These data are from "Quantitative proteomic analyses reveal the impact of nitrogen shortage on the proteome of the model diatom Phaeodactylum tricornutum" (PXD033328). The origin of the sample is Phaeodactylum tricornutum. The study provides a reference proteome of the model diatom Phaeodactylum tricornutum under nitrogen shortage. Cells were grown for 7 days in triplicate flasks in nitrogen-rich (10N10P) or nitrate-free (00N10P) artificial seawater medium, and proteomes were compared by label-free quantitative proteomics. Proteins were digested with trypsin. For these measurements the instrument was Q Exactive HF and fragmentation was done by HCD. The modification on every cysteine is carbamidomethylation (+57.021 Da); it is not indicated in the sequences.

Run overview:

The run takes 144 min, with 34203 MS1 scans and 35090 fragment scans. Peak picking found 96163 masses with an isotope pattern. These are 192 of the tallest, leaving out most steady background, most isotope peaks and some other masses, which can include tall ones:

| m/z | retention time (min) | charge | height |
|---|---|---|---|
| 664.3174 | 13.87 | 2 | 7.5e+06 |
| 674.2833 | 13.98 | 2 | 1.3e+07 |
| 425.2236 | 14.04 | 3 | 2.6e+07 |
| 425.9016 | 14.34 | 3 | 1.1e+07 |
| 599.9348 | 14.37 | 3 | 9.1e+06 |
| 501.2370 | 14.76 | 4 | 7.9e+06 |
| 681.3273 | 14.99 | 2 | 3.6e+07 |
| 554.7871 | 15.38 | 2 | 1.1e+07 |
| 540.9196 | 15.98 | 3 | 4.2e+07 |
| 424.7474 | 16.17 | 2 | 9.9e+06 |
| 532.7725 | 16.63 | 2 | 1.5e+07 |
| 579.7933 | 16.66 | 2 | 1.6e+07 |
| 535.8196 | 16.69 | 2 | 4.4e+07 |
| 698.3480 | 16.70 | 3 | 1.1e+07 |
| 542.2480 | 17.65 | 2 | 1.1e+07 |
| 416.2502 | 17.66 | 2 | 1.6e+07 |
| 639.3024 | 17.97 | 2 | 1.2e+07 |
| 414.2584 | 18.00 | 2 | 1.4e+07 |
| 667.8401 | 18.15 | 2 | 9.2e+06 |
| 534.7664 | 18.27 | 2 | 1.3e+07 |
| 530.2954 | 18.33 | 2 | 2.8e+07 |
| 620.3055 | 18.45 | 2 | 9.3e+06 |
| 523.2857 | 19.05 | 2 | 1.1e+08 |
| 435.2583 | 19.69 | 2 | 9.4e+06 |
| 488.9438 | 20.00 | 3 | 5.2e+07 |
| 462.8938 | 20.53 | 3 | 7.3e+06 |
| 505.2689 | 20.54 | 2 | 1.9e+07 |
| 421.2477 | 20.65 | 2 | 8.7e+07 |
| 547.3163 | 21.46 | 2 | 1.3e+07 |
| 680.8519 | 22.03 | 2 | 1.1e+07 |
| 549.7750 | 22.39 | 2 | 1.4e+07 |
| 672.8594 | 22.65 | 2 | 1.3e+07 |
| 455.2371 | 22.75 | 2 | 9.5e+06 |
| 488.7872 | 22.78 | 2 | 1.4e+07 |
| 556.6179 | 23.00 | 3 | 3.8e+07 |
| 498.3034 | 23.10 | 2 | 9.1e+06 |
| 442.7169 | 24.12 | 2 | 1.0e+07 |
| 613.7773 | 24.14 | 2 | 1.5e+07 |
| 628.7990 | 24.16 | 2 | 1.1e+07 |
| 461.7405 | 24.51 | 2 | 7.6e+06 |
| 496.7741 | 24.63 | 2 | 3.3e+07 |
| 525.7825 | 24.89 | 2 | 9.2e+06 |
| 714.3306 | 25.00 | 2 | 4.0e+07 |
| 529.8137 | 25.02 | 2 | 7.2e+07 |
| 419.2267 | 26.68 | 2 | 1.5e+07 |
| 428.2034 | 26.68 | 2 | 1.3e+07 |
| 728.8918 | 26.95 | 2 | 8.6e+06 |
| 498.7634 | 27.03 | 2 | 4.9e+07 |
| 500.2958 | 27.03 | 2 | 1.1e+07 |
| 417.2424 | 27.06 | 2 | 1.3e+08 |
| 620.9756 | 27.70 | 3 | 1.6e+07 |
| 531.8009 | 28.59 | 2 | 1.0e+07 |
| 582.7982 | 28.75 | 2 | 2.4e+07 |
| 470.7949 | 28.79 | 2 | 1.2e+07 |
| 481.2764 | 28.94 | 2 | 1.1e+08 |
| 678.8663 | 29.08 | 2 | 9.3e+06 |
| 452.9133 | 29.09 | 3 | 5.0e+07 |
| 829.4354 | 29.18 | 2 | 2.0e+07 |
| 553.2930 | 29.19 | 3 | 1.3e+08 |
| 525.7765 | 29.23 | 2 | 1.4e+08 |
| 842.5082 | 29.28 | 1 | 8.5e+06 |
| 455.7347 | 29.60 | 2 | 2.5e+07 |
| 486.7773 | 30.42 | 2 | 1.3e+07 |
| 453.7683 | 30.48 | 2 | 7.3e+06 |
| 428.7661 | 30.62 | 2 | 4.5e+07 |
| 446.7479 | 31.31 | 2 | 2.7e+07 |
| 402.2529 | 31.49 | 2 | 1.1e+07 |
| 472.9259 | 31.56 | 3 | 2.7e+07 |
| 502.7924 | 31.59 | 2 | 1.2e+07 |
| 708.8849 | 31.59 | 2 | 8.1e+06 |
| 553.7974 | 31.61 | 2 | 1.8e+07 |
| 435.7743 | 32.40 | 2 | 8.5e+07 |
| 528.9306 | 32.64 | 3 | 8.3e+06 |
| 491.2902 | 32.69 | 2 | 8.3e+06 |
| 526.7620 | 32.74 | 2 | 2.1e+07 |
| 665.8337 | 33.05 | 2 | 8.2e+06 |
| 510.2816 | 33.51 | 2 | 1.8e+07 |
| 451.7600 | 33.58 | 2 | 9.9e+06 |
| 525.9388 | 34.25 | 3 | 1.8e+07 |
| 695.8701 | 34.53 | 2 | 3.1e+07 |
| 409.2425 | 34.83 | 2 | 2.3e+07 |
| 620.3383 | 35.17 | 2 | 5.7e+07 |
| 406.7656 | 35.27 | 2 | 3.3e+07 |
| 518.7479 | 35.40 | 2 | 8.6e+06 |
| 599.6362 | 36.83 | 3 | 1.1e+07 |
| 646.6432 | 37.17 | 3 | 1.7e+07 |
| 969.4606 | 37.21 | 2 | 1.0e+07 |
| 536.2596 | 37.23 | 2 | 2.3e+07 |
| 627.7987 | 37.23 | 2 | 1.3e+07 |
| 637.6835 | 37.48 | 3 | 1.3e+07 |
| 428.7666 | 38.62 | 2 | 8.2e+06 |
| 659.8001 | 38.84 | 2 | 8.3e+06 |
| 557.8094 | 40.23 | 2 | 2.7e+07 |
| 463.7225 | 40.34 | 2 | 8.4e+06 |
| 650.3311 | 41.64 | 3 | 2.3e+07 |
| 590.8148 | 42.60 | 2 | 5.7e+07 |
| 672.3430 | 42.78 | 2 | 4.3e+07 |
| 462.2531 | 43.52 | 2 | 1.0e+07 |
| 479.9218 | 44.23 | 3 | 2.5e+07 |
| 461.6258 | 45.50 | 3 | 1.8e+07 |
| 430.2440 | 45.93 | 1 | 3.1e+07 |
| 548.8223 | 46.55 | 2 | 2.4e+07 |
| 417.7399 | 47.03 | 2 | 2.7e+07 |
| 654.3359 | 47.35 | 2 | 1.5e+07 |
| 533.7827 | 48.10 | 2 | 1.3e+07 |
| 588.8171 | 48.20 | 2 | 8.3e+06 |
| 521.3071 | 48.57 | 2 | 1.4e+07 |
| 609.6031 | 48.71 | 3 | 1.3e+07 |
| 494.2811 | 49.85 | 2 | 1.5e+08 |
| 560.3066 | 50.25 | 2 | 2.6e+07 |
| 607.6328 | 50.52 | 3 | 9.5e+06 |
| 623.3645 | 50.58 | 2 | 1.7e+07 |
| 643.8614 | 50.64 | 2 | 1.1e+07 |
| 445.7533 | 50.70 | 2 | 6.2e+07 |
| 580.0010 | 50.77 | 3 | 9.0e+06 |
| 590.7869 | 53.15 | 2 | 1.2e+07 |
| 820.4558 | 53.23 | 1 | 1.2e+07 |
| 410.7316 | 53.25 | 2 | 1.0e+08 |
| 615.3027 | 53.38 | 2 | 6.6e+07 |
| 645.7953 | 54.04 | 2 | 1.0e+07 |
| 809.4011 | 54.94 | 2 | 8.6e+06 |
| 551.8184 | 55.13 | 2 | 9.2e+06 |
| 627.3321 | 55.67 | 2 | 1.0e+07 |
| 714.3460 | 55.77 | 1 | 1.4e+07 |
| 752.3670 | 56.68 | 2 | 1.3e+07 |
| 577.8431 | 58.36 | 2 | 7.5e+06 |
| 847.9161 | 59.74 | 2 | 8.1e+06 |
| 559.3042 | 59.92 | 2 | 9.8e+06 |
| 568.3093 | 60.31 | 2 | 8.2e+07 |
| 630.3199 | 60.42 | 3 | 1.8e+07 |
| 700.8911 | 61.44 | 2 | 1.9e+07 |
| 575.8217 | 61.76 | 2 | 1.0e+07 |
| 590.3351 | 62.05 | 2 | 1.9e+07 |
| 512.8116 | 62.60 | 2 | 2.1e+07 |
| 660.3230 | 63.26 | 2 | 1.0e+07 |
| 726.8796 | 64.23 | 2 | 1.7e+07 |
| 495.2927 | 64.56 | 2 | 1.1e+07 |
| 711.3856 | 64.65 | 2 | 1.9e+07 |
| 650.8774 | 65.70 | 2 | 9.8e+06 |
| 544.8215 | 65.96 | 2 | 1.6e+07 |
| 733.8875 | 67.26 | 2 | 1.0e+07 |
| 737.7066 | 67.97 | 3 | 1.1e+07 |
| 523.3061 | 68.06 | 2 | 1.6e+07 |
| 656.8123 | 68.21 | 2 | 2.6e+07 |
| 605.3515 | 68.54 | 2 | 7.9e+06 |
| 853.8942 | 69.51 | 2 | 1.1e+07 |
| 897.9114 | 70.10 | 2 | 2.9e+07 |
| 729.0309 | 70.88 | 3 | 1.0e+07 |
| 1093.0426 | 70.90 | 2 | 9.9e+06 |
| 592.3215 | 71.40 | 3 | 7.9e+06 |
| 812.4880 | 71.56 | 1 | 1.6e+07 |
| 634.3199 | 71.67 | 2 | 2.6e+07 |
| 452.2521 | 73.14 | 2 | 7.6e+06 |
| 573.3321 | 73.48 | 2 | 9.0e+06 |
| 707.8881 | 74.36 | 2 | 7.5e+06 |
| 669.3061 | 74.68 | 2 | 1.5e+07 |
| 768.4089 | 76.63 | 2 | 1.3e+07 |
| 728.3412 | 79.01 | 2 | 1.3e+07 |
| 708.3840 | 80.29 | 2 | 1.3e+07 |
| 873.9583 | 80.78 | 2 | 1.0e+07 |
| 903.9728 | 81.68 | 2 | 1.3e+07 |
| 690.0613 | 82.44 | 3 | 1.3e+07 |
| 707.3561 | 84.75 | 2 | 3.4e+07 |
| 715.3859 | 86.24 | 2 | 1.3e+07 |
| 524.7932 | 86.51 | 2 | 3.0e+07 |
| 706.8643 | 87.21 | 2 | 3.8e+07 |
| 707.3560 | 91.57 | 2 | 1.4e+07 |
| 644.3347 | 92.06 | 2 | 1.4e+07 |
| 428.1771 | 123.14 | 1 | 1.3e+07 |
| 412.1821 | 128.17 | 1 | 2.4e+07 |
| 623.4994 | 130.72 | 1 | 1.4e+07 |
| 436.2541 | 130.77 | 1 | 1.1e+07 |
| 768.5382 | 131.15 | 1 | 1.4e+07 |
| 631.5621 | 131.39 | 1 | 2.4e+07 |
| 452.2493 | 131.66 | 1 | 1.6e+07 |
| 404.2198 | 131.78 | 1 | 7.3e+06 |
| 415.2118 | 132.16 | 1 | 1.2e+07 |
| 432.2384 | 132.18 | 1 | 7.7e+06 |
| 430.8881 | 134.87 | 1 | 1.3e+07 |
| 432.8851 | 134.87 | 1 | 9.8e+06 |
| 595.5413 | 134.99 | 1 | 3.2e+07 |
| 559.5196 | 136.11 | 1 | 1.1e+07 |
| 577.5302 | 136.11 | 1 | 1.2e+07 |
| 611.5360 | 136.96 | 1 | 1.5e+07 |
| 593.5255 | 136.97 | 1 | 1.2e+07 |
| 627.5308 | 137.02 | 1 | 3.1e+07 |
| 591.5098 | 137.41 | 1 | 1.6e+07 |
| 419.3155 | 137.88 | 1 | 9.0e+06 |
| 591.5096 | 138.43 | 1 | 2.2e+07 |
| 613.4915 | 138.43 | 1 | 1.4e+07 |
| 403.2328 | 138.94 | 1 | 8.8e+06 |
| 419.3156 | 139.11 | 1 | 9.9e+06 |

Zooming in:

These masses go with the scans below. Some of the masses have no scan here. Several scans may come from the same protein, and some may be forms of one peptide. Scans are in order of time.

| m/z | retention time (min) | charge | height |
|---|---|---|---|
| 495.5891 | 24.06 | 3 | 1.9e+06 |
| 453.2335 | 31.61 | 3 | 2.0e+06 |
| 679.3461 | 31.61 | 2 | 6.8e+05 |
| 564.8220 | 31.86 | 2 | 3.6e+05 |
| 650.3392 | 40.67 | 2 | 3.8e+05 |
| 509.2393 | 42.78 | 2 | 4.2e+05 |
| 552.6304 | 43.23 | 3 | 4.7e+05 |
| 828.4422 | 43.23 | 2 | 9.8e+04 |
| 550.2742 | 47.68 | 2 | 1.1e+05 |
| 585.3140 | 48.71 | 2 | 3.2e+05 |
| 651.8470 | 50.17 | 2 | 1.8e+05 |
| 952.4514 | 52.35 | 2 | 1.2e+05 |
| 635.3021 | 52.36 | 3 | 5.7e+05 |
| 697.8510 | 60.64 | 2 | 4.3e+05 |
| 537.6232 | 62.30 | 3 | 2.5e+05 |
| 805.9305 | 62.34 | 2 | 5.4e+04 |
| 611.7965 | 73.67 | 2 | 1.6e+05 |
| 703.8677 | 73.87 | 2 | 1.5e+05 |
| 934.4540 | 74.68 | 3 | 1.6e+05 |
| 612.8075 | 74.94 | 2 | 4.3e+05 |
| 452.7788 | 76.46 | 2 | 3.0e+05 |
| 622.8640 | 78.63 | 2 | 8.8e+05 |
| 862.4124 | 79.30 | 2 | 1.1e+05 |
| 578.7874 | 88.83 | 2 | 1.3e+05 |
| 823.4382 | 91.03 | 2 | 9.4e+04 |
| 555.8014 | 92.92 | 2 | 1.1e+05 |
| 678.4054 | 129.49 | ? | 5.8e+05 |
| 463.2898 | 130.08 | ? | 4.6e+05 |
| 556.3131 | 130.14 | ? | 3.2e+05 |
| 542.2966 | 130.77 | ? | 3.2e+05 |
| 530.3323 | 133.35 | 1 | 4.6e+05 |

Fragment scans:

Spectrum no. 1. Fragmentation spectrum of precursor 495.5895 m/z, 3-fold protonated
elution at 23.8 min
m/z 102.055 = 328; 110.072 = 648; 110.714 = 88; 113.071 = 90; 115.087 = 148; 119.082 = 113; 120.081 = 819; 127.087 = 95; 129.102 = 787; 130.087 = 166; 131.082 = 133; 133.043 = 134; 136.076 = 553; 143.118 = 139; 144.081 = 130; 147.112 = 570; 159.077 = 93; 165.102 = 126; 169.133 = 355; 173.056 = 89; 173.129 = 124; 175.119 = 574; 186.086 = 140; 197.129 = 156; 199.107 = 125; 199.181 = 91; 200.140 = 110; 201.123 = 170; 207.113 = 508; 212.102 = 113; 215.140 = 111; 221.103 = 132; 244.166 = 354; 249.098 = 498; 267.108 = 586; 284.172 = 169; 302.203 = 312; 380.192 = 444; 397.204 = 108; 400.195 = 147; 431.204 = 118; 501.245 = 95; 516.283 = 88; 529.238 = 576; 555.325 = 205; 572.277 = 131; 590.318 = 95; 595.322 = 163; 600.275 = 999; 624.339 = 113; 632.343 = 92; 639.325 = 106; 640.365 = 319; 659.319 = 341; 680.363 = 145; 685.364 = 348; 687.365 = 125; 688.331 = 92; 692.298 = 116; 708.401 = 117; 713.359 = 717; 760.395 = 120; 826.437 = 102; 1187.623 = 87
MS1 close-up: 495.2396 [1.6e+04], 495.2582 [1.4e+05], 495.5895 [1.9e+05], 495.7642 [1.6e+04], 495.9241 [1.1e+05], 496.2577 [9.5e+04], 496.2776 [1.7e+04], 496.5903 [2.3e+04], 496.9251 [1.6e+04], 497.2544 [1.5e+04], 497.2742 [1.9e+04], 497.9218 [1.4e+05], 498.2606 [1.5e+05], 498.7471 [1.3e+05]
Best match: RNEEALLLDM(+15.99)HK
Match confidence: 99%
Other possibilities: n/a
Protein: Cytochrome b-c1 complex subunit 7 (PHATRDRAFT_46133, B7G063)
Fragment matches: 600.28 is b5; 129.10 is y1-H2O; 713.36 is b6; 110.07 is immonium H; 529.24 is b4; 147.11 is y1; 685.36 is a6; 659.32 is y5; 102.06 is immonium E; 284.17 is y2; 130.09 is y1-NH3; 595.32 is y5-CH4SO; 400.20 is b3; 572.28 is a5; 431.20 is y3; 708.40 is y6-CH4SO; 826.44 is b7; 501.25 is a4

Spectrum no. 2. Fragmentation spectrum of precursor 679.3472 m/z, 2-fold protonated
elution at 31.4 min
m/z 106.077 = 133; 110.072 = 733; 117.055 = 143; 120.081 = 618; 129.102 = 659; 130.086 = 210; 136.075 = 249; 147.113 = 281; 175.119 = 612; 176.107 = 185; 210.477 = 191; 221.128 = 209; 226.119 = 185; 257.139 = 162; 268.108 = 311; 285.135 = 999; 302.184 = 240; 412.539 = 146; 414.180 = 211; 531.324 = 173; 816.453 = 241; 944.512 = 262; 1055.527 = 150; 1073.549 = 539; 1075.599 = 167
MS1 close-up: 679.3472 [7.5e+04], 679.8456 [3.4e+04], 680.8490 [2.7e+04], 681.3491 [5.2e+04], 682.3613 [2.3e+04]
Best match: FHEQGLDATLAR
Match confidence: 90%
Other possibilities: n/a
Protein: Uncharacterized protein (PHATRDRAFT_44393, B7FTY3)
Fragment matches: 285.14 is b2; 110.07 is immonium H; 120.08 is immonium F; 175.12 is y1; 1073.55 is y10; 944.51 is y9; 816.45 is y8; 414.18 is b3; 531.32 is y5; 257.14 is a2; 1055.53 is y10-H2O

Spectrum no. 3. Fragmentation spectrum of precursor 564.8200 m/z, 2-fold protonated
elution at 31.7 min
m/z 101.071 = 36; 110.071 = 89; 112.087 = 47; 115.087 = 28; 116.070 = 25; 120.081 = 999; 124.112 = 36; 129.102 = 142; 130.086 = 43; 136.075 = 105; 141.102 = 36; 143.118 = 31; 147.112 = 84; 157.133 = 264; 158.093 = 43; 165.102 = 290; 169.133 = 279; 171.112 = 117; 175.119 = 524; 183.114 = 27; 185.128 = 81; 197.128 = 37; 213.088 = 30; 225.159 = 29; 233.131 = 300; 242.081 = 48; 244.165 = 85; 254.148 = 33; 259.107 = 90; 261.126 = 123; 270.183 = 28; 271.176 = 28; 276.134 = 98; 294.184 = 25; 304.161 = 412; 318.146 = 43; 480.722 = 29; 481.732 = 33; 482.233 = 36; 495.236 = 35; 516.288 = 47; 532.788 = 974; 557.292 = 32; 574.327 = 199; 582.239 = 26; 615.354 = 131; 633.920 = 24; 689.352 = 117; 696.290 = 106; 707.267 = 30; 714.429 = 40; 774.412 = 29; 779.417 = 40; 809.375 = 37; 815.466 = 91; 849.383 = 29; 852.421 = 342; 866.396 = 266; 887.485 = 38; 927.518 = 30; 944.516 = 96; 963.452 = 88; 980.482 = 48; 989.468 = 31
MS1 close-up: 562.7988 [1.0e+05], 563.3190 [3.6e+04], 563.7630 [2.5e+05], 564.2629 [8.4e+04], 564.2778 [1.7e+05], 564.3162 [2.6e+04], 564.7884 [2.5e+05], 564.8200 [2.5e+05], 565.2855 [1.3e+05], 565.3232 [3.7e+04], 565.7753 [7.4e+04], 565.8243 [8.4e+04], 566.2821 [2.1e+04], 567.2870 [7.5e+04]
Best match: AIETVVNQVR
Match confidence: 99%
Other possibilities: n/a
Protein: Uncharacterized protein (PTTT1_LOCUS2005, A0A8J9S1M4)
Fragment matches: 175.12 is y1; 157.13 is a2; 615.35 is y5; 944.52 is y8; 815.47 is y7; 185.13 is b2; 516.29 is y4; 112.09 is immonium R-NH3; 158.09 is y1-NH3; 714.43 is y6; 101.07 is immonium Q
Likely interfering peptide: M(+15.99)LGINYDER, charge 2, m/z 563.76; its peaks: 261.13 is b2; 304.16 is y2; 318.15 is b3; 696.29 is y5; 809.38 is y6; 866.40 is y7

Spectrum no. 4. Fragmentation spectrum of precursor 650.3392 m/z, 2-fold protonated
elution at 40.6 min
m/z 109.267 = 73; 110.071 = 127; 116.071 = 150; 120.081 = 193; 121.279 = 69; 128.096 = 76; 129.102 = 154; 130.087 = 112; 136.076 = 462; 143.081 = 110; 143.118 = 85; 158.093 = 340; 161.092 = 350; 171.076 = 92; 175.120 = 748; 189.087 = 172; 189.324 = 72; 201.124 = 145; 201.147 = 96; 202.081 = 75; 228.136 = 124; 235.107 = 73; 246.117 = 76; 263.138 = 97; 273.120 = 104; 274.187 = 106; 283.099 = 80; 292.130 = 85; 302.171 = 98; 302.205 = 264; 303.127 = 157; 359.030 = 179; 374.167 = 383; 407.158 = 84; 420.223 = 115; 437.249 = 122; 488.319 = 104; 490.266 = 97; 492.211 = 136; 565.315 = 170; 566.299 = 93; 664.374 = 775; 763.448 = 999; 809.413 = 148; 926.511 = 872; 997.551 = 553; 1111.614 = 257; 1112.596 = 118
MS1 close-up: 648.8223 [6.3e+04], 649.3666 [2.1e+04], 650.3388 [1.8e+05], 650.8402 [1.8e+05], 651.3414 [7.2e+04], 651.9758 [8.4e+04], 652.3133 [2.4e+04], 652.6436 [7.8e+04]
Best match: TSNAYVVQYVR
Match confidence: 99%
Other possibilities: n/a
Protein: Ubiquitin carboxyl-terminal hydrolase (E2E6S2)
Fragment matches: 763.45 is y6; 926.51 is y7; 664.37 is y5; 175.12 is y1; 997.55 is y8; 136.08 is immonium Y; 374.17 is b4; 161.09 is a2; 158.09 is y1-NH3; 189.09 is b2; 565.32 is y4; 303.13 is b3; 228.14 is int VQ; 437.25 is y3; 420.22 is y3-NH3; 274.19 is y2; 273.12 is int SNA; 263.14 is int YV; 490.27 is int YVVQ; 171.08 is b2-H2O; 292.13 is int QY; 202.08 is int SN; 235.11 is int AY

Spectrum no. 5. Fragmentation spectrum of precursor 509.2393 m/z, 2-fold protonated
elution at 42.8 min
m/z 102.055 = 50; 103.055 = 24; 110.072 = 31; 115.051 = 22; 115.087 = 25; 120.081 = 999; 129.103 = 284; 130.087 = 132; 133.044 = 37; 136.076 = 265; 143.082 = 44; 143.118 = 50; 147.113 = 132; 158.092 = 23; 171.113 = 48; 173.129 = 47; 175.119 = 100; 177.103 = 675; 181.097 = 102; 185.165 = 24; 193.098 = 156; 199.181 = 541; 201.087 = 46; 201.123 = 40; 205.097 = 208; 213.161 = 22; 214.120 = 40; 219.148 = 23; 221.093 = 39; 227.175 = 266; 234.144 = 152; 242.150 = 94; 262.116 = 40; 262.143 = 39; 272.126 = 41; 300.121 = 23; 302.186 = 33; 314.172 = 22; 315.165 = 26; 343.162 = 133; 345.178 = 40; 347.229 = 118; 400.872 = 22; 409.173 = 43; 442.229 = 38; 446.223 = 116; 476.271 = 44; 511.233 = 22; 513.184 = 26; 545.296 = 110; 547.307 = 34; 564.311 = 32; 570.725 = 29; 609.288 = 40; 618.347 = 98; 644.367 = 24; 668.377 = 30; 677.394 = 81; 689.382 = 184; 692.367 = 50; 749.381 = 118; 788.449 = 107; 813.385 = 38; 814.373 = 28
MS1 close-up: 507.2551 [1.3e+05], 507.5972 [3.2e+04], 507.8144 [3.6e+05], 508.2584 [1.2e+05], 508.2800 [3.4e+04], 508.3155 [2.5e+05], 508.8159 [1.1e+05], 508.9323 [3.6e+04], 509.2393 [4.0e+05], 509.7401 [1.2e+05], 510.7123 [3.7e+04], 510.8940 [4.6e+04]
Best match: GFGFVTM(+15.99)DK
Match confidence: 99%
Other possibilities: n/a
Protein: RRM domain-containing protein (PTTT1_LOCUS53764, A0A8J9XDB1)
Fragment matches: 120.08 is immonium F; 177.10 is a2; 129.10 is y1-H2O; 205.10 is b2; 147.11 is y1; 130.09 is y1-NH3; 749.38 is y7-CH4SO; 446.22 is y4-CH4SO; 545.30 is y5-CH4SO; 692.37 is y6-CH4SO; 409.17 is y3; 262.12 is b3; 345.18 is y3-CH4SO; 609.29 is y5; 262.14 is y2; 813.39 is y7

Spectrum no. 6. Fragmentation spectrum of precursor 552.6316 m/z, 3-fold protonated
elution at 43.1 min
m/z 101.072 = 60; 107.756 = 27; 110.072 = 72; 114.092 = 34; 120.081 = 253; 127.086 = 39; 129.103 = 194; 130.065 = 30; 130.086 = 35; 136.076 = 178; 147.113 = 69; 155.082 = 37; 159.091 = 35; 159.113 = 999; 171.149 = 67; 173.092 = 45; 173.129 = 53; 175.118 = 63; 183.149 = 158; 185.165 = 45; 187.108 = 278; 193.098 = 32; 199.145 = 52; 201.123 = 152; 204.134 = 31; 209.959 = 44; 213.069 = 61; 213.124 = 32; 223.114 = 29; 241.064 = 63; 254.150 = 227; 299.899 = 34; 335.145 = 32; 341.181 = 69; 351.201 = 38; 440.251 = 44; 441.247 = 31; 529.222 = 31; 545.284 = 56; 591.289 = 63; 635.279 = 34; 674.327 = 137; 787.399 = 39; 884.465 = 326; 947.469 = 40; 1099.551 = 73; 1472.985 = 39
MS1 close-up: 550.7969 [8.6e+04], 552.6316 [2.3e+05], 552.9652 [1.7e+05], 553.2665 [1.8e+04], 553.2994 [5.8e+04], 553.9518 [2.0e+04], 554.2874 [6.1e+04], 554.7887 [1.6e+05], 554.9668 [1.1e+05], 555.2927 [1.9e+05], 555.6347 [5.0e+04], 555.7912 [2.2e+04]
Best match: SVATVVSQPIEGGHFK
Match confidence: 90%
Other possibilities: n/a
Protein: Eukaryotic translation initiation factor 3 subunit B (PHATRDRAFT_26975, B7FXH3)
Fragment matches: 159.11 is a2; 884.47 is y8; 187.11 is b2; 120.08 is immonium F; 129.10 is y1-H2O; 201.12 is int TV; 674.33 is y6; 1099.55 is y10; 110.07 is immonium H; 147.11 is y1; 341.18 is b4-H2O; 171.15 is int VV-CO; 591.29 is int PIEGGH; 101.07 is immonium Q; 545.28 is y5; 173.13 is int TV-CO; 199.15 is int VV; 173.09 is int AT; 440.25 is b5-H2O; 155.08 is int AT-H2O; 130.09 is y1-NH3

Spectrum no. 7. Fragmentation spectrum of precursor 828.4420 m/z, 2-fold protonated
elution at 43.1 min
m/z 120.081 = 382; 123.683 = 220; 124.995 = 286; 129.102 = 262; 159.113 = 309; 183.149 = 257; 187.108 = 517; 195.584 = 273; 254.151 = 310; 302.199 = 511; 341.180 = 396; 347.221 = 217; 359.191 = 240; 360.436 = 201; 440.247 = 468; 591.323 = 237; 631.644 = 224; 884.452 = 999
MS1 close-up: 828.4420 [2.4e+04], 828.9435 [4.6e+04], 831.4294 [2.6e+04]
Best match: SVATVVSQPIEGGHFK
Match confidence: 60%
Other possibilities: none of these, 40%
Protein: Eukaryotic translation initiation factor 3 subunit B (PHATRDRAFT_26975, B7FXH3), if the peptide is right
Fragment matches: 884.45 is y8; 187.11 is b2; 440.25 is b5-H2O; 341.18 is b4-H2O; 120.08 is immonium F; 159.11 is a2; 129.10 is y1-H2O; 359.19 is b4

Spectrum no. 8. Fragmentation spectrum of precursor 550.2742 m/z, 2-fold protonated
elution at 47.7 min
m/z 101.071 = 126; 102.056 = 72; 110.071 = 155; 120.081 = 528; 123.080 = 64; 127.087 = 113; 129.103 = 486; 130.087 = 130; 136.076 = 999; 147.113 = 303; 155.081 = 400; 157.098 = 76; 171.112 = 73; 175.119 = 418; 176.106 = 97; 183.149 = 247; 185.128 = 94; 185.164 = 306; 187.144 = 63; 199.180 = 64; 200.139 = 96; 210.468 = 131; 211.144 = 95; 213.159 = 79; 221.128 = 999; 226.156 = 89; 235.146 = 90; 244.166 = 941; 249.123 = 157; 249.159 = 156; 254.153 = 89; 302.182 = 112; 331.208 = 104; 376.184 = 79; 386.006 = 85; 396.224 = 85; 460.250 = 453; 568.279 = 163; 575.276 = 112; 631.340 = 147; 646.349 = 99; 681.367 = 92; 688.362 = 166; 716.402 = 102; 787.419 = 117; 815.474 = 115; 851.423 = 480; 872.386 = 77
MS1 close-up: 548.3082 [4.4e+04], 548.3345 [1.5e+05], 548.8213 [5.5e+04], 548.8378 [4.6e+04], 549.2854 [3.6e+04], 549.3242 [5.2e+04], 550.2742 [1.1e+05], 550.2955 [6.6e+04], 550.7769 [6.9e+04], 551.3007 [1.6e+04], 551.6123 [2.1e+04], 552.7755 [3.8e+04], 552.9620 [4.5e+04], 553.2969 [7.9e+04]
Best match: TFYLDEGVR
Match confidence: 99%
Other possibilities: n/a
Protein: Plastid lipid-associated protein/fibrillin conserved domain-containing protein (PTTT1_LOCUS4788, A0A8J9RZ18)
Fragment matches: 221.13 is a2; 136.08 is immonium Y; 120.08 is immonium F; 129.10 is int GV-CO; 851.42 is y7; 460.25 is y4; 175.12 is y1; 688.36 is y6; 249.12 is b2; 575.28 is y5; 331.21 is y3; 157.10 is int GV; 102.06 is immonium E

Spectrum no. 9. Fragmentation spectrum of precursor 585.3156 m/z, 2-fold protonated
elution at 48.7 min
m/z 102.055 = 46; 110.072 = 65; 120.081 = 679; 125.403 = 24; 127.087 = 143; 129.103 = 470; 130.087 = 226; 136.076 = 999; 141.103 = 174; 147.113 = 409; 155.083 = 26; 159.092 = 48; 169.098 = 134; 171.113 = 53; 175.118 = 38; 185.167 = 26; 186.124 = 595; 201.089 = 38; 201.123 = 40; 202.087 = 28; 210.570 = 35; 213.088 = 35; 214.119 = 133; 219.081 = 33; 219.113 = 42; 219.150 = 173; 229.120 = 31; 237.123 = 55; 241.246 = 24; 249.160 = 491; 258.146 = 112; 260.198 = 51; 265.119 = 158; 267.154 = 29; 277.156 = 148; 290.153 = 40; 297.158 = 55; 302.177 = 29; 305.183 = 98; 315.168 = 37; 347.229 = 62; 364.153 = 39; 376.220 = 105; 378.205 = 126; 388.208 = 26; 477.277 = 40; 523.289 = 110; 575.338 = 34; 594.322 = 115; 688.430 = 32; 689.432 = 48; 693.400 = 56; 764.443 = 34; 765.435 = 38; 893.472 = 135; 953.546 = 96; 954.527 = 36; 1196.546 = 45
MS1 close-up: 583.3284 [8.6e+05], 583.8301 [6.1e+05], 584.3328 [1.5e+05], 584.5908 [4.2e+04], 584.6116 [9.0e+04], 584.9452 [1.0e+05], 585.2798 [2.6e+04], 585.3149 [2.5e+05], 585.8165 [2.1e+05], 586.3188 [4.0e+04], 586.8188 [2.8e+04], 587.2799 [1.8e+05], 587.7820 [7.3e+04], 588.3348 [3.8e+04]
Best match: LYEAVAFASAK
Match confidence: 99%
Other possibilities: n/a
Protein: Uncharacterized protein (PTTT1_LOCUS2005, A0A8J9S1M4)
Fragment matches: 136.08 is immonium Y; 120.08 is immonium F; 249.16 is a2; 129.10 is y1-H2O; 147.11 is y1; 130.09 is y1-NH3; 277.16 is b2; 893.47 is y9; 378.21 is a3; 594.32 is y6; 523.29 is y5; 376.22 is y4; 305.18 is y3; 693.40 is y7; 171.11 is int AV; 102.06 is immonium E; 219.11 is int AF; 201.12 is y2-NH3; 290.15 is int AFA; 364.15 is int YEA; 201.09 is int EA

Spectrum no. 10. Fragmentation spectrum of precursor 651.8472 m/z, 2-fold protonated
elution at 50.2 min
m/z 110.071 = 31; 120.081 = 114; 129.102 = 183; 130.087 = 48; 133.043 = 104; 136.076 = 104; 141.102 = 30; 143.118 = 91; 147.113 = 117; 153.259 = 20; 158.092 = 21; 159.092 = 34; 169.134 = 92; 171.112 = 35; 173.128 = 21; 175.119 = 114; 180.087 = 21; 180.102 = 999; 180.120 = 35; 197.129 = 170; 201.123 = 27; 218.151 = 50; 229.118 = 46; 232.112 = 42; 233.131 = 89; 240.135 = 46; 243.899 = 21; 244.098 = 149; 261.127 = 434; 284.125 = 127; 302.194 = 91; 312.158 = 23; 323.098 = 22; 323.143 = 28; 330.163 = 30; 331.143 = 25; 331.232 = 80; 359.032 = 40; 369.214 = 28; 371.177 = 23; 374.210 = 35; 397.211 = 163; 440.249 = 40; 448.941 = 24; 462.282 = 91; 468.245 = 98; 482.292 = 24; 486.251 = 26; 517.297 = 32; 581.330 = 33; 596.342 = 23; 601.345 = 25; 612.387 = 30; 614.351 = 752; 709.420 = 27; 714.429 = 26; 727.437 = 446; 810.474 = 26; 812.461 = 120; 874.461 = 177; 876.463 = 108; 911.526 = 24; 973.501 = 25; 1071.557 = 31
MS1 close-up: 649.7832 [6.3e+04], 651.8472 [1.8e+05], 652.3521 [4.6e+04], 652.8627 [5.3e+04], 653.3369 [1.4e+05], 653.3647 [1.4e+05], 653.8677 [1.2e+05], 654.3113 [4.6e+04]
Best match: LDTVCLNAGLAR
Match confidence: 90%
Other possibilities: n/a
Protein: Uncharacterized protein (PHATRDRAFT_43164, B7FQU9)
Fragment matches: 874.46 is y8; 175.12 is y1; 133.04 is immonium C(cam); 229.12 is b2; 330.16 is b3; 201.12 is a2; 714.43 is y7; 601.35 is y6; 312.16 is b3-H2O; 158.09 is y1-NH3

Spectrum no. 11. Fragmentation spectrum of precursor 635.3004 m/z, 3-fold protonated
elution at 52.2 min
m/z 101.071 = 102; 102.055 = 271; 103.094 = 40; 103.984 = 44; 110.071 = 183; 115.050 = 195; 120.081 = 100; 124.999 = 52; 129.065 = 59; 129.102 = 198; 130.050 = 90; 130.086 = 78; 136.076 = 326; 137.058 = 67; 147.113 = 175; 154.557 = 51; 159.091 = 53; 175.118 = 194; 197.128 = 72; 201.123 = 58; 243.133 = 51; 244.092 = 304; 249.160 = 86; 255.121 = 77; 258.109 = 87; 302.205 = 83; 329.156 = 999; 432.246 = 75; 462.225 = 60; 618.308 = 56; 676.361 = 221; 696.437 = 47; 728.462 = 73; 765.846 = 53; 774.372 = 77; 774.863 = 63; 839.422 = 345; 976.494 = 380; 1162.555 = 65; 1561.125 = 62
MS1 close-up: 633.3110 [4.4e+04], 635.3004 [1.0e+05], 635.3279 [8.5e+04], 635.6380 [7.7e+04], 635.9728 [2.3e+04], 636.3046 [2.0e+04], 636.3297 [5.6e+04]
Best match: GGEIGAEQWHYTIESAR
Match confidence: 99%
Other possibilities: n/a
Protein: Uncharacterized protein (PHATRDRAFT_44393, B7FTY3)
Fragment matches: 976.49 is y8; 839.42 is y7; 136.08 is immonium Y; 244.09 is b3; 102.06 is immonium E; 676.36 is y6; 115.05 is b2; 175.12 is y1; 110.07 is immonium H; 101.07 is immonium Q; 258.11 is int EQ; 774.37 is y13++; 1162.56 is y9; 462.23 is y4; 129.07 is int GA; 159.09 is immonium W; 765.85 is y13-NH3++; 243.13 is int EI

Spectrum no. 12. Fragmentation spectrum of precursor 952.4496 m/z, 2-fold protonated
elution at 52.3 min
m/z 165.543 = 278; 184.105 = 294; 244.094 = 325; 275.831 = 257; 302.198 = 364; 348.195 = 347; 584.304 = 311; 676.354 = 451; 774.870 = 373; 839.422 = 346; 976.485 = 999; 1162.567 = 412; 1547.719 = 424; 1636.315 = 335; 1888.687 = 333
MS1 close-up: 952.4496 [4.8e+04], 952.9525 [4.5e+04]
Same neutral mass as scan 11, at another charge and at about the same time. The peaks in common include scan 11's b3, y6, y7, y8 and y9.
Best match: GGEIGAEQWHYTIESAR
Match confidence: 90%
Other possibilities: n/a
Protein: Uncharacterized protein (PHATRDRAFT_44393, B7FTY3)
Fragment matches: 976.49 is y8; 676.35 is y6; 1547.72 is y13; 1162.57 is y9; 839.42 is y7; 244.09 is b3

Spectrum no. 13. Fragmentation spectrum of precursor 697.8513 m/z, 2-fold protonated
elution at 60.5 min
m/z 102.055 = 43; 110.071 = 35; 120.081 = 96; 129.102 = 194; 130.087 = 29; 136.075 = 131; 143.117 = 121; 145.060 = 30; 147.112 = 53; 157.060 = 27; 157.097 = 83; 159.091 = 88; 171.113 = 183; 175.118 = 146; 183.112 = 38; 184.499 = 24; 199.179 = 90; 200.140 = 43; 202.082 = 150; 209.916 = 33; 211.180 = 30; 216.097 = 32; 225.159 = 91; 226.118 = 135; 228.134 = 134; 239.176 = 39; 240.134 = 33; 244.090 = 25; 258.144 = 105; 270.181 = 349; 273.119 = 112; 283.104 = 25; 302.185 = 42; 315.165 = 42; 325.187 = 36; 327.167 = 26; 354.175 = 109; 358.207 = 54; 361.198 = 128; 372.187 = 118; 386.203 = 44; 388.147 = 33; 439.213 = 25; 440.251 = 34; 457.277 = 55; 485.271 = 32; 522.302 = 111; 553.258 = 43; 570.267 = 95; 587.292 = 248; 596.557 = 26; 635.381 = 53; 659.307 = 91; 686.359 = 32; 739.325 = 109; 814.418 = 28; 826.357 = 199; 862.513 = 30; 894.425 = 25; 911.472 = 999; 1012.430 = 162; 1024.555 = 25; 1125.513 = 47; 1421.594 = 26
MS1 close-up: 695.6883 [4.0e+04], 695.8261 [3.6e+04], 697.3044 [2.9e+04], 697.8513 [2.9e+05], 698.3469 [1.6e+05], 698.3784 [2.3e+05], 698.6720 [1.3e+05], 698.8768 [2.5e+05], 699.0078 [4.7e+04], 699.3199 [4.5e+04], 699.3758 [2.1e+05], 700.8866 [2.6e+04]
Best match: GVILWSGENYEK
Match confidence: 99%
Other possibilities: n/a
Protein: Eukaryotic translation initiation factor 3 subunit B (PHATRDRAFT_26975, B7FXH3)
Fragment matches: 270.18 is b3; 826.36 is y7; 129.10 is a2; 1012.43 is y8; 136.08 is immonium Y; 739.33 is y6; 258.14 is y2-H2O; 159.09 is immonium W; 157.10 is b2; 147.11 is y1; 1125.51 is y9; 102.06 is immonium E; 553.26 is y4; 388.15 is int SGEN; 130.09 is y1-NH3; 439.21 is y3
Likely interfering peptide: VASNIPQVPEWR, charge 2, m/z 698.38; its peaks: 171.11 is b2; 175.12 is y1; 361.20 is y2; 372.19 is b4; 485.27 is b5; 587.29 is y4; 686.36 is y5; 814.42 is y6; 911.47 is y7; 1024.56 is y8

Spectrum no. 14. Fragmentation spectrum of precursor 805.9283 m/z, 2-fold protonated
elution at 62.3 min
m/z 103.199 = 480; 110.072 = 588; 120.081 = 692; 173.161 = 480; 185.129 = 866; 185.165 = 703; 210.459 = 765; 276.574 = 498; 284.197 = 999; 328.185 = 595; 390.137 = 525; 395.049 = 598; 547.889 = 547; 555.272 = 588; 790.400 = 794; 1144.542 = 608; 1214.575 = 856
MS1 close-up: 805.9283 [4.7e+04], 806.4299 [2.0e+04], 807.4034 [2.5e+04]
Best match: LAVLAESHPELFER
Match confidence: 90%
Other possibilities: n/a
Protein: Helicase ATP-binding domain-containing protein (PHATRDRAFT_47412, B7G3A5)
Fragment matches: 284.20 is b3; 185.13 is b2; 1214.58 is y10; 790.40 is y6; 120.08 is immonium F; 110.07 is immonium H

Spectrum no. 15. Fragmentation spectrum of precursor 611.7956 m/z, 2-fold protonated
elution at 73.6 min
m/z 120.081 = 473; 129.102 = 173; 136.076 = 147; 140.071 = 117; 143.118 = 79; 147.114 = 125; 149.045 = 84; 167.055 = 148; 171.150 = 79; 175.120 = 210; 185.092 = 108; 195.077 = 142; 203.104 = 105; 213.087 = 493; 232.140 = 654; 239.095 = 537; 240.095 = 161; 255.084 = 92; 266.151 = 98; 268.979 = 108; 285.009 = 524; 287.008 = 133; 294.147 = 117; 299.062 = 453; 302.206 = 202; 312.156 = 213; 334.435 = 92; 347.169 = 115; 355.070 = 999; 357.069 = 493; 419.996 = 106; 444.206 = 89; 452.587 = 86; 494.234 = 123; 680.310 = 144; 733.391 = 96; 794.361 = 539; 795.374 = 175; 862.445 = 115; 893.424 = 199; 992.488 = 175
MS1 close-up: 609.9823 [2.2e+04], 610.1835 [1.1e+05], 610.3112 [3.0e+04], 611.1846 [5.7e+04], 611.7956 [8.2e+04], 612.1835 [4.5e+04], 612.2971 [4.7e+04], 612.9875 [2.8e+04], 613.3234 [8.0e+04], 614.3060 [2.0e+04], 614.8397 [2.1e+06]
Best match: ETVVNWFDGR
Match confidence: 99%
Other possibilities: n/a
Protein: Eukaryotic translation initiation factor 3 subunit B (PHATRDRAFT_26975, B7FXH3)
Fragment matches: 232.14 is y2; 794.36 is y6; 213.09 is b2-H2O; 120.08 is immonium F; 312.16 is b3-H2O; 175.12 is y1; 893.42 is y7; 992.49 is y8; 680.31 is y5; 494.23 is y4; 347.17 is y3; 203.10 is a2

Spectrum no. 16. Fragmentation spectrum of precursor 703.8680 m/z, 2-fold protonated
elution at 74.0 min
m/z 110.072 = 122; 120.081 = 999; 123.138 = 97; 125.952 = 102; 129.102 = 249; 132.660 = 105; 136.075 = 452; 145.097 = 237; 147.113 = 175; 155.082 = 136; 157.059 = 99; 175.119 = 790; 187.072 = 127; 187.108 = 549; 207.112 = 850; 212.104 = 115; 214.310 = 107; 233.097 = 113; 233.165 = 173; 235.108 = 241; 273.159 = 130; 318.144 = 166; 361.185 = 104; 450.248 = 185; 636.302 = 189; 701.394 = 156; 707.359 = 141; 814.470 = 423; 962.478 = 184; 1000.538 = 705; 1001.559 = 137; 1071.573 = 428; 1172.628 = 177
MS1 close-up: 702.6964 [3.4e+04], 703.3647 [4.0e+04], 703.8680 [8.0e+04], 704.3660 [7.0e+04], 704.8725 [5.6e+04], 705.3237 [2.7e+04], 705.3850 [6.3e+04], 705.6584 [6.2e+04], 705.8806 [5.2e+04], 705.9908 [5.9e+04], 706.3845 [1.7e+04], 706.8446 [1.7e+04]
Best match: SFTAGEINILADR
Match confidence: 99%
Other possibilities: n/a
Protein: Uncharacterized protein (PTTT1_LOCUS2005, A0A8J9S1M4)
Fragment matches: 120.08 is immonium F; 207.11 is a2; 175.12 is y1; 1000.54 is y9; 1071.57 is y10; 814.47 is y7; 235.11 is b2; 1172.63 is y11; 318.14 is b3-H2O; 701.39 is y6; 187.07 is int GE; 361.19 is y3

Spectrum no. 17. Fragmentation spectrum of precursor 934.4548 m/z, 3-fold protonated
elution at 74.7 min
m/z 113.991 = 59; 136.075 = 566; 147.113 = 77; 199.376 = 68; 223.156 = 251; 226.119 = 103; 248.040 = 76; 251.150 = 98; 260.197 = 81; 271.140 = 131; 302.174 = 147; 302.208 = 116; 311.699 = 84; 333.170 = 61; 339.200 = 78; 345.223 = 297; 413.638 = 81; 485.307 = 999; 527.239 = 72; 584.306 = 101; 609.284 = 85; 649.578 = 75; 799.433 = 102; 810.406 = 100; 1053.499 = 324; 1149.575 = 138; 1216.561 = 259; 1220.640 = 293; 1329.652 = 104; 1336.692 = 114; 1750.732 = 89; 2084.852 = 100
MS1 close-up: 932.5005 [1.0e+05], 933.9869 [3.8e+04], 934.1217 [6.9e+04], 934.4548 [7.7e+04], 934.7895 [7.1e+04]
Best match: HIVFSPEENYILTNNDDPTDPGAIK at M+2
Match confidence: 85%
Other possibilities: none of these, 15%
Protein: Eukaryotic translation initiation factor 3 subunit B (PHATRDRAFT_26975, B7FXH3)
Fragment matches: 485.31 is y5; 136.08 is immonium Y; 1053.50 is b9; 1216.56 is b10; 223.16 is a2; 1329.65 is b11; 226.12 is int PGA; 810.41 is b7; 251.15 is b2; 260.20 is y2; 339.20 is int PGAI; 147.11 is y1

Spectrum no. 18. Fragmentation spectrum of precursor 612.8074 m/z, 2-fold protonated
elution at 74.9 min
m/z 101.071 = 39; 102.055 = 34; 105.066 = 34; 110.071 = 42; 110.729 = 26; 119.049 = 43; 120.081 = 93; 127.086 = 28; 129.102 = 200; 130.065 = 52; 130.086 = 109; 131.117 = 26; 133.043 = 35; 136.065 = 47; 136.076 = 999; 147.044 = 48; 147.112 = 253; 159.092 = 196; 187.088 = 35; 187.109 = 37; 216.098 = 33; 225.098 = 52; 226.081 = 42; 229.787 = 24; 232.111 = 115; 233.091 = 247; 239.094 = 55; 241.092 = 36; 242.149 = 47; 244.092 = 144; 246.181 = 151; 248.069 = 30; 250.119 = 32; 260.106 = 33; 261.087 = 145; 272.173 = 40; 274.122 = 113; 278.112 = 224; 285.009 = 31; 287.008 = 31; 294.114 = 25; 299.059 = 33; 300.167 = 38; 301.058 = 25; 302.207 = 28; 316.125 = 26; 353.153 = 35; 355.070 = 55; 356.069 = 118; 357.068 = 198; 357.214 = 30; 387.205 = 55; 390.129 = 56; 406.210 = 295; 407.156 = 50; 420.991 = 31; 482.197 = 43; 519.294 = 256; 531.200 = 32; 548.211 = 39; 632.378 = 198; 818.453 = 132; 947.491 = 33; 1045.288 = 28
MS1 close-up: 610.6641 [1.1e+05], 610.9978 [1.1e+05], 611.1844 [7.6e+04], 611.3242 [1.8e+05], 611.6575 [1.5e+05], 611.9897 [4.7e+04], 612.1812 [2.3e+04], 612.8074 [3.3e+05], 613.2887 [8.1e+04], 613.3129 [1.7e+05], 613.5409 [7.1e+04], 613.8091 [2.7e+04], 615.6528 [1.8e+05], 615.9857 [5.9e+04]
Best match: YNEWLLCVK
Match confidence: 99%
Other possibilities: n/a
Protein: Uncharacterized protein (PHATRDRAFT_11016, B7FUS0)
Fragment matches: 136.08 is immonium Y; 406.21 is y3; 519.29 is y4; 147.11 is y1; 278.11 is b2; 129.10 is y1-H2O; 632.38 is y5; 159.09 is immonium W; 246.18 is y2; 261.09 is b2-NH3; 244.09 is int NE; 818.45 is y6; 232.11 is int CV-CO; 274.12 is int LC; 130.09 is y1-NH3; 390.13 is b3-NH3; 387.21 is int LLC; 407.16 is b3; 226.08 is int NE-H2O; 272.17 is int WL-CO; 300.17 is int WL; 133.04 is immonium C(cam); 102.06 is immonium E; 260.11 is int CV; 216.10 is int NE-CO; 947.49 is y7; 250.12 is a2

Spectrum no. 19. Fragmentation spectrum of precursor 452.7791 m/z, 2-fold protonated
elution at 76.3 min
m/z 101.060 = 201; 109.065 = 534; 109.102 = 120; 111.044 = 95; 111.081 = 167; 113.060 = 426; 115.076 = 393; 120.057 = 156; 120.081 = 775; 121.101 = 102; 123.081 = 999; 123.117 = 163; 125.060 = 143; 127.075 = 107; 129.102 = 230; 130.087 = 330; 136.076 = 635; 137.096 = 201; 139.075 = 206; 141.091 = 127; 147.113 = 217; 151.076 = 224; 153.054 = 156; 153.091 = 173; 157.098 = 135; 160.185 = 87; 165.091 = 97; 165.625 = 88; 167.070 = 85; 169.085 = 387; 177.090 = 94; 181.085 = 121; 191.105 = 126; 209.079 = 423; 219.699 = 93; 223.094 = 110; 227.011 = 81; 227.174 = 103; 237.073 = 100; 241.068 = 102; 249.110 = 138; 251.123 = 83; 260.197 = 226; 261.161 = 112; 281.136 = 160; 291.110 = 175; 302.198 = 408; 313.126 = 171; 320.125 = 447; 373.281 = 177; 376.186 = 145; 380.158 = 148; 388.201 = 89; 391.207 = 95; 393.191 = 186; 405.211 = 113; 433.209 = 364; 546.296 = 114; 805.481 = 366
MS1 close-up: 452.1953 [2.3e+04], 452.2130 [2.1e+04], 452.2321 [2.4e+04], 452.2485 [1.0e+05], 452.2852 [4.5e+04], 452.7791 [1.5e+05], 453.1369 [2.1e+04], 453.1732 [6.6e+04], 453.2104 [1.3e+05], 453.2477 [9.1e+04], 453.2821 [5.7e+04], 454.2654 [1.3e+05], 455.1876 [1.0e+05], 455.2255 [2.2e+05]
Best match: VGDFLLLK
Match confidence: 75%
Other possibilities: none of these, 25%
Protein: Uncharacterized protein (PTTT1_LOCUS2005, A0A8J9S1M4), if the peptide is right
Fragment matches: 120.08 is immonium F; 805.48 is y7; 130.09 is y1-NH3; 129.10 is a2; 260.20 is y2; 147.11 is y1; 373.28 is y3; 157.10 is b2

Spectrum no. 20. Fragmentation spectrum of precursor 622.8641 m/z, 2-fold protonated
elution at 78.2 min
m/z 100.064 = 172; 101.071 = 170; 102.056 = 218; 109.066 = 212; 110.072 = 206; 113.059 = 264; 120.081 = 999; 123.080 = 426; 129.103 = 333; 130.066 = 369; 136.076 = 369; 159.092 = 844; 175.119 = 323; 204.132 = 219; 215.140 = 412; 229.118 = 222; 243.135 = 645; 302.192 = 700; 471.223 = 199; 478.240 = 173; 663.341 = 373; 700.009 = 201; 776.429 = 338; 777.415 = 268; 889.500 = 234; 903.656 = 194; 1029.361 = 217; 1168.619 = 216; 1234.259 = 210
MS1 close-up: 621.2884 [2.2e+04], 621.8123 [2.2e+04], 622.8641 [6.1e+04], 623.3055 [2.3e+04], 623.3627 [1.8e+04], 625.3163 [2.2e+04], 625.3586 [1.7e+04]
Best match: ELLLLSSVTNR
Match confidence: 99%
Other possibilities: n/a
Protein: Plastid lipid-associated protein/fibrillin conserved domain-containing protein (PTTT1_LOCUS4788, A0A8J9RZ18)
Fragment matches: 243.14 is b2; 215.14 is a2; 663.34 is y6; 776.43 is y7; 175.12 is y1; 889.50 is y8; 102.06 is a1

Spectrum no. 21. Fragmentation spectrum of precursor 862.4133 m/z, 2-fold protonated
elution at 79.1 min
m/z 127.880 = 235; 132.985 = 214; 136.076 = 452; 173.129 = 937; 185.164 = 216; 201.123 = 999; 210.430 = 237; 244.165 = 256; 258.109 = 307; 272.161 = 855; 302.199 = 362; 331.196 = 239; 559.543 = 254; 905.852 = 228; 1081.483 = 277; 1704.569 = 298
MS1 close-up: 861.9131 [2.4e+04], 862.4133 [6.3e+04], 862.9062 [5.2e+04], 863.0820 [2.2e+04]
Best match: SLAAEGICEFQWSPK at M+1
Match confidence: 90%
Other possibilities: n/a
Protein: Eukaryotic translation initiation factor 3 subunit B (PHATRDRAFT_26975, B7FXH3)
Fragment matches: 201.12 is b2; 173.13 is a2; 272.16 is b3; 258.11 is int AEG; 1081.48 is y8; 244.17 is y2; 331.20 is y3

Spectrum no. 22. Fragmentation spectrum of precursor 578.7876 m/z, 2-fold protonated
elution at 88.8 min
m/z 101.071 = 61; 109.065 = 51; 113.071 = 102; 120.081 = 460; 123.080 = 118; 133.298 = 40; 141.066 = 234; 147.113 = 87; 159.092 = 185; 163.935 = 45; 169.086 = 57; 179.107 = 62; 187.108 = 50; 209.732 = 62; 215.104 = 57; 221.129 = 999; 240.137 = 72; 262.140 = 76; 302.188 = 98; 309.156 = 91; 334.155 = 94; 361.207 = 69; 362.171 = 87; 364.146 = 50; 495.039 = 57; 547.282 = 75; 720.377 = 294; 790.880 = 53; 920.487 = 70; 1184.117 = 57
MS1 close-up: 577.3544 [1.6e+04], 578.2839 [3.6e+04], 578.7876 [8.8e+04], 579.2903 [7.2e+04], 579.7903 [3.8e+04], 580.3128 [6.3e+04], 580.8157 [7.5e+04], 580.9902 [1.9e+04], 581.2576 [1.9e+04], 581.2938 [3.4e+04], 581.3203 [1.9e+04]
Best match: TFDVFWVDK
Match confidence: 99%
Other possibilities: n/a
Protein: Helicase ATP-binding domain-containing protein (PHATRDRAFT_47412, B7G3A5)
Fragment matches: 221.13 is a2; 120.08 is immonium F; 159.09 is immonium W; 334.16 is int FW; 147.11 is y1; 362.17 is int FDV; 262.14 is y2; 547.28 is y4; 361.21 is y3; 215.10 is int DV; 187.11 is int DV-CO; 364.15 is b3

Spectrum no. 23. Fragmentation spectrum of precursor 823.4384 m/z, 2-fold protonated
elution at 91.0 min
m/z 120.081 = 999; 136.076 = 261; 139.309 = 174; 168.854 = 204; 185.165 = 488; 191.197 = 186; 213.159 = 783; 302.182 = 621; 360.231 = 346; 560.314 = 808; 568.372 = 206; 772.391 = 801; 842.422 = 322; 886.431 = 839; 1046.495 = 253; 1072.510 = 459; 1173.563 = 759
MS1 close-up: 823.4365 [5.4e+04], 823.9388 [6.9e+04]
Best match: LVFITWNPDTANVR
Match confidence: 99%
Other possibilities: n/a
Protein: ADF-H domain-containing protein (PTTT1_LOCUS20710, A0A8J9S638)
Fragment matches: 120.08 is immonium F; 886.43 is y8; 560.31 is y5; 772.39 is y7; 213.16 is b2; 1173.56 is y10; 185.17 is a2; 1072.51 is y9; 360.23 is b3

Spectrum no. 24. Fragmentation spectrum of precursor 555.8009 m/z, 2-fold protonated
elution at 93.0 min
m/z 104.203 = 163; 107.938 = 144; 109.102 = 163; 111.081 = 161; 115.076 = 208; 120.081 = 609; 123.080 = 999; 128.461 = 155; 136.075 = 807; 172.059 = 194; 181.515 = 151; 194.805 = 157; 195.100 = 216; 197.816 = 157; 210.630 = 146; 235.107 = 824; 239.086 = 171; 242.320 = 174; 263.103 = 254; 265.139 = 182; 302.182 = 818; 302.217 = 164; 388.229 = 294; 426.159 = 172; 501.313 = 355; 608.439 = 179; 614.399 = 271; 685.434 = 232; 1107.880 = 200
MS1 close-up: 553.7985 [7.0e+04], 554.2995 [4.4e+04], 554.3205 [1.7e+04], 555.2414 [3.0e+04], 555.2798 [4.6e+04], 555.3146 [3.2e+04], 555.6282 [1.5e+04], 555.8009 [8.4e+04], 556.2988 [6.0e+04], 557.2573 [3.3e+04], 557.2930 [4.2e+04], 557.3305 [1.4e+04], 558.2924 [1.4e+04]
Best match: DFYAILGVGR
Match confidence: 99%
Other possibilities: n/a
Protein: Molecular chaperone DnaJ (PTTT1_LOCUS7424, A0A8J9S3G5)
Fragment matches: 235.11 is a2; 136.08 is immonium Y; 120.08 is immonium F; 501.31 is y5; 388.23 is y4; 614.40 is y6; 263.10 is b2; 685.43 is y7

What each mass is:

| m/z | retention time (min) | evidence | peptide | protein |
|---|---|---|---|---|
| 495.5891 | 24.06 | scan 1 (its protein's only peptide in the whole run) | RNEEALLLDM(+15.99)HK | Cytochrome b-c1 complex subunit 7 (B7G063) (rests on one peptide) |
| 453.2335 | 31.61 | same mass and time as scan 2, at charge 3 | FHEQGLDATLAR | Uncharacterized protein (B7FTY3) |
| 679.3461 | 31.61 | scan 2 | FHEQGLDATLAR | Uncharacterized protein (B7FTY3) |
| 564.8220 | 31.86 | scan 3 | AIETVVNQVR | Uncharacterized protein (A0A8J9S1M4) |
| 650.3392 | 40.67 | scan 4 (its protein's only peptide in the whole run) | TSNAYVVQYVR | Ubiquitin carboxyl-terminal hydrolase (E2E6S2) (rests on one peptide) |
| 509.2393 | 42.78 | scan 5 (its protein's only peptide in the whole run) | GFGFVTM(+15.99)DK | RRM domain-containing protein (A0A8J9XDB1) (rests on one peptide) |
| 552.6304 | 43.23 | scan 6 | SVATVVSQPIEGGHFK | Eukaryotic translation initiation factor 3 subunit B (B7FXH3) |
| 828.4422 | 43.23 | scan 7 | SVATVVSQPIEGGHFK (uncertain) | Eukaryotic translation initiation factor 3 subunit B (B7FXH3), if the peptide is right |
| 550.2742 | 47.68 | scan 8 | TFYLDEGVR | Plastid lipid-associated protein/fibrillin conserved domain-containing protein (A0A8J9RZ18) |
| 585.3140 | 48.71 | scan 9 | LYEAVAFASAK | Uncharacterized protein (A0A8J9S1M4) |
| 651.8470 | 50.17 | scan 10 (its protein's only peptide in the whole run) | LDTVCLNAGLAR | Uncharacterized protein (B7FQU9) (rests on one peptide) |
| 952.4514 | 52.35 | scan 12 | GGEIGAEQWHYTIESAR | Uncharacterized protein (B7FTY3) |
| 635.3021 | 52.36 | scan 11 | GGEIGAEQWHYTIESAR | Uncharacterized protein (B7FTY3) |
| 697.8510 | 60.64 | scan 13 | GVILWSGENYEK | Eukaryotic translation initiation factor 3 subunit B (B7FXH3) |
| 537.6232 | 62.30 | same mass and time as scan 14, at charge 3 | LAVLAESHPELFER | Helicase ATP-binding domain-containing protein (B7G3A5) |
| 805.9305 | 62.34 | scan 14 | LAVLAESHPELFER | Helicase ATP-binding domain-containing protein (B7G3A5) |
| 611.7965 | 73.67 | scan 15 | ETVVNWFDGR | Eukaryotic translation initiation factor 3 subunit B (B7FXH3) |
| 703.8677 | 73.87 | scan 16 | SFTAGEINILADR | Uncharacterized protein (A0A8J9S1M4) |
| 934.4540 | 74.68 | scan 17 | HIVFSPEENYILTNNDDPTDPGAIK at M+2 | Eukaryotic translation initiation factor 3 subunit B (B7FXH3) |
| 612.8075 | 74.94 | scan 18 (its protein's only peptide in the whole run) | YNEWLLCVK | Uncharacterized protein (B7FUS0) (rests on one peptide) |
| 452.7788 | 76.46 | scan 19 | VGDFLLLK (uncertain) | Uncharacterized protein (A0A8J9S1M4), if the peptide is right |
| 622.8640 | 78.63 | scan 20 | ELLLLSSVTNR | Plastid lipid-associated protein/fibrillin conserved domain-containing protein (A0A8J9RZ18) |
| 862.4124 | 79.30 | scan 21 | SLAAEGICEFQWSPK at M+1 | Eukaryotic translation initiation factor 3 subunit B (B7FXH3) |
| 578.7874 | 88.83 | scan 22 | TFDVFWVDK | Helicase ATP-binding domain-containing protein (B7G3A5) |
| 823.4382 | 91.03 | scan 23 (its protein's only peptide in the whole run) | LVFITWNPDTANVR | ADF-H domain-containing protein (A0A8J9S638) (rests on one peptide) |
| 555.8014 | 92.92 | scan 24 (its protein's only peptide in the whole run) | DFYAILGVGR | Molecular chaperone DnaJ (A0A8J9S3G5) (rests on one peptide) |
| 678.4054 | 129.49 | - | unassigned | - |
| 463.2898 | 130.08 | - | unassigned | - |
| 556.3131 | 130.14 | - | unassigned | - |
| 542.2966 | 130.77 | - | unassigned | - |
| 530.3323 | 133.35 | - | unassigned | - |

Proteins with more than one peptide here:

- Scans 2, 11 and 12: 2 peptides of Uncharacterized protein (PHATRDRAFT_44393, B7FTY3). These scans cover residues 89-100 and 358-374 of its 596 residues.
- Scans 3, 9 and 16: 3 peptides of Uncharacterized protein (PTTT1_LOCUS2005, A0A8J9S1M4). These scans cover residues 248-258, 587-596 and 646-658 of its 773 residues. Scan 19 may belong here too.
- Scans 6, 13, 15, 17 and 21: 5 peptides of Eukaryotic translation initiation factor 3 subunit B (PHATRDRAFT_26975, B7FXH3). These scans cover residues 181-190, 231-242, 253-277, 338-352 and 552-567 of its 701 residues. Scan 7 may belong here too.
- Scans 8 and 20: 2 peptides of Plastid lipid-associated protein/fibrillin conserved domain-containing protein (PTTT1_LOCUS4788, A0A8J9RZ18). These scans cover residues 86-96 and 275-283 of its 298 residues.
- Scans 14 and 22: 2 peptides of Helicase ATP-binding domain-containing protein (PHATRDRAFT_47412, B7G3A5). These scans cover residues 51-59 and 656-669 of its 1256 residues.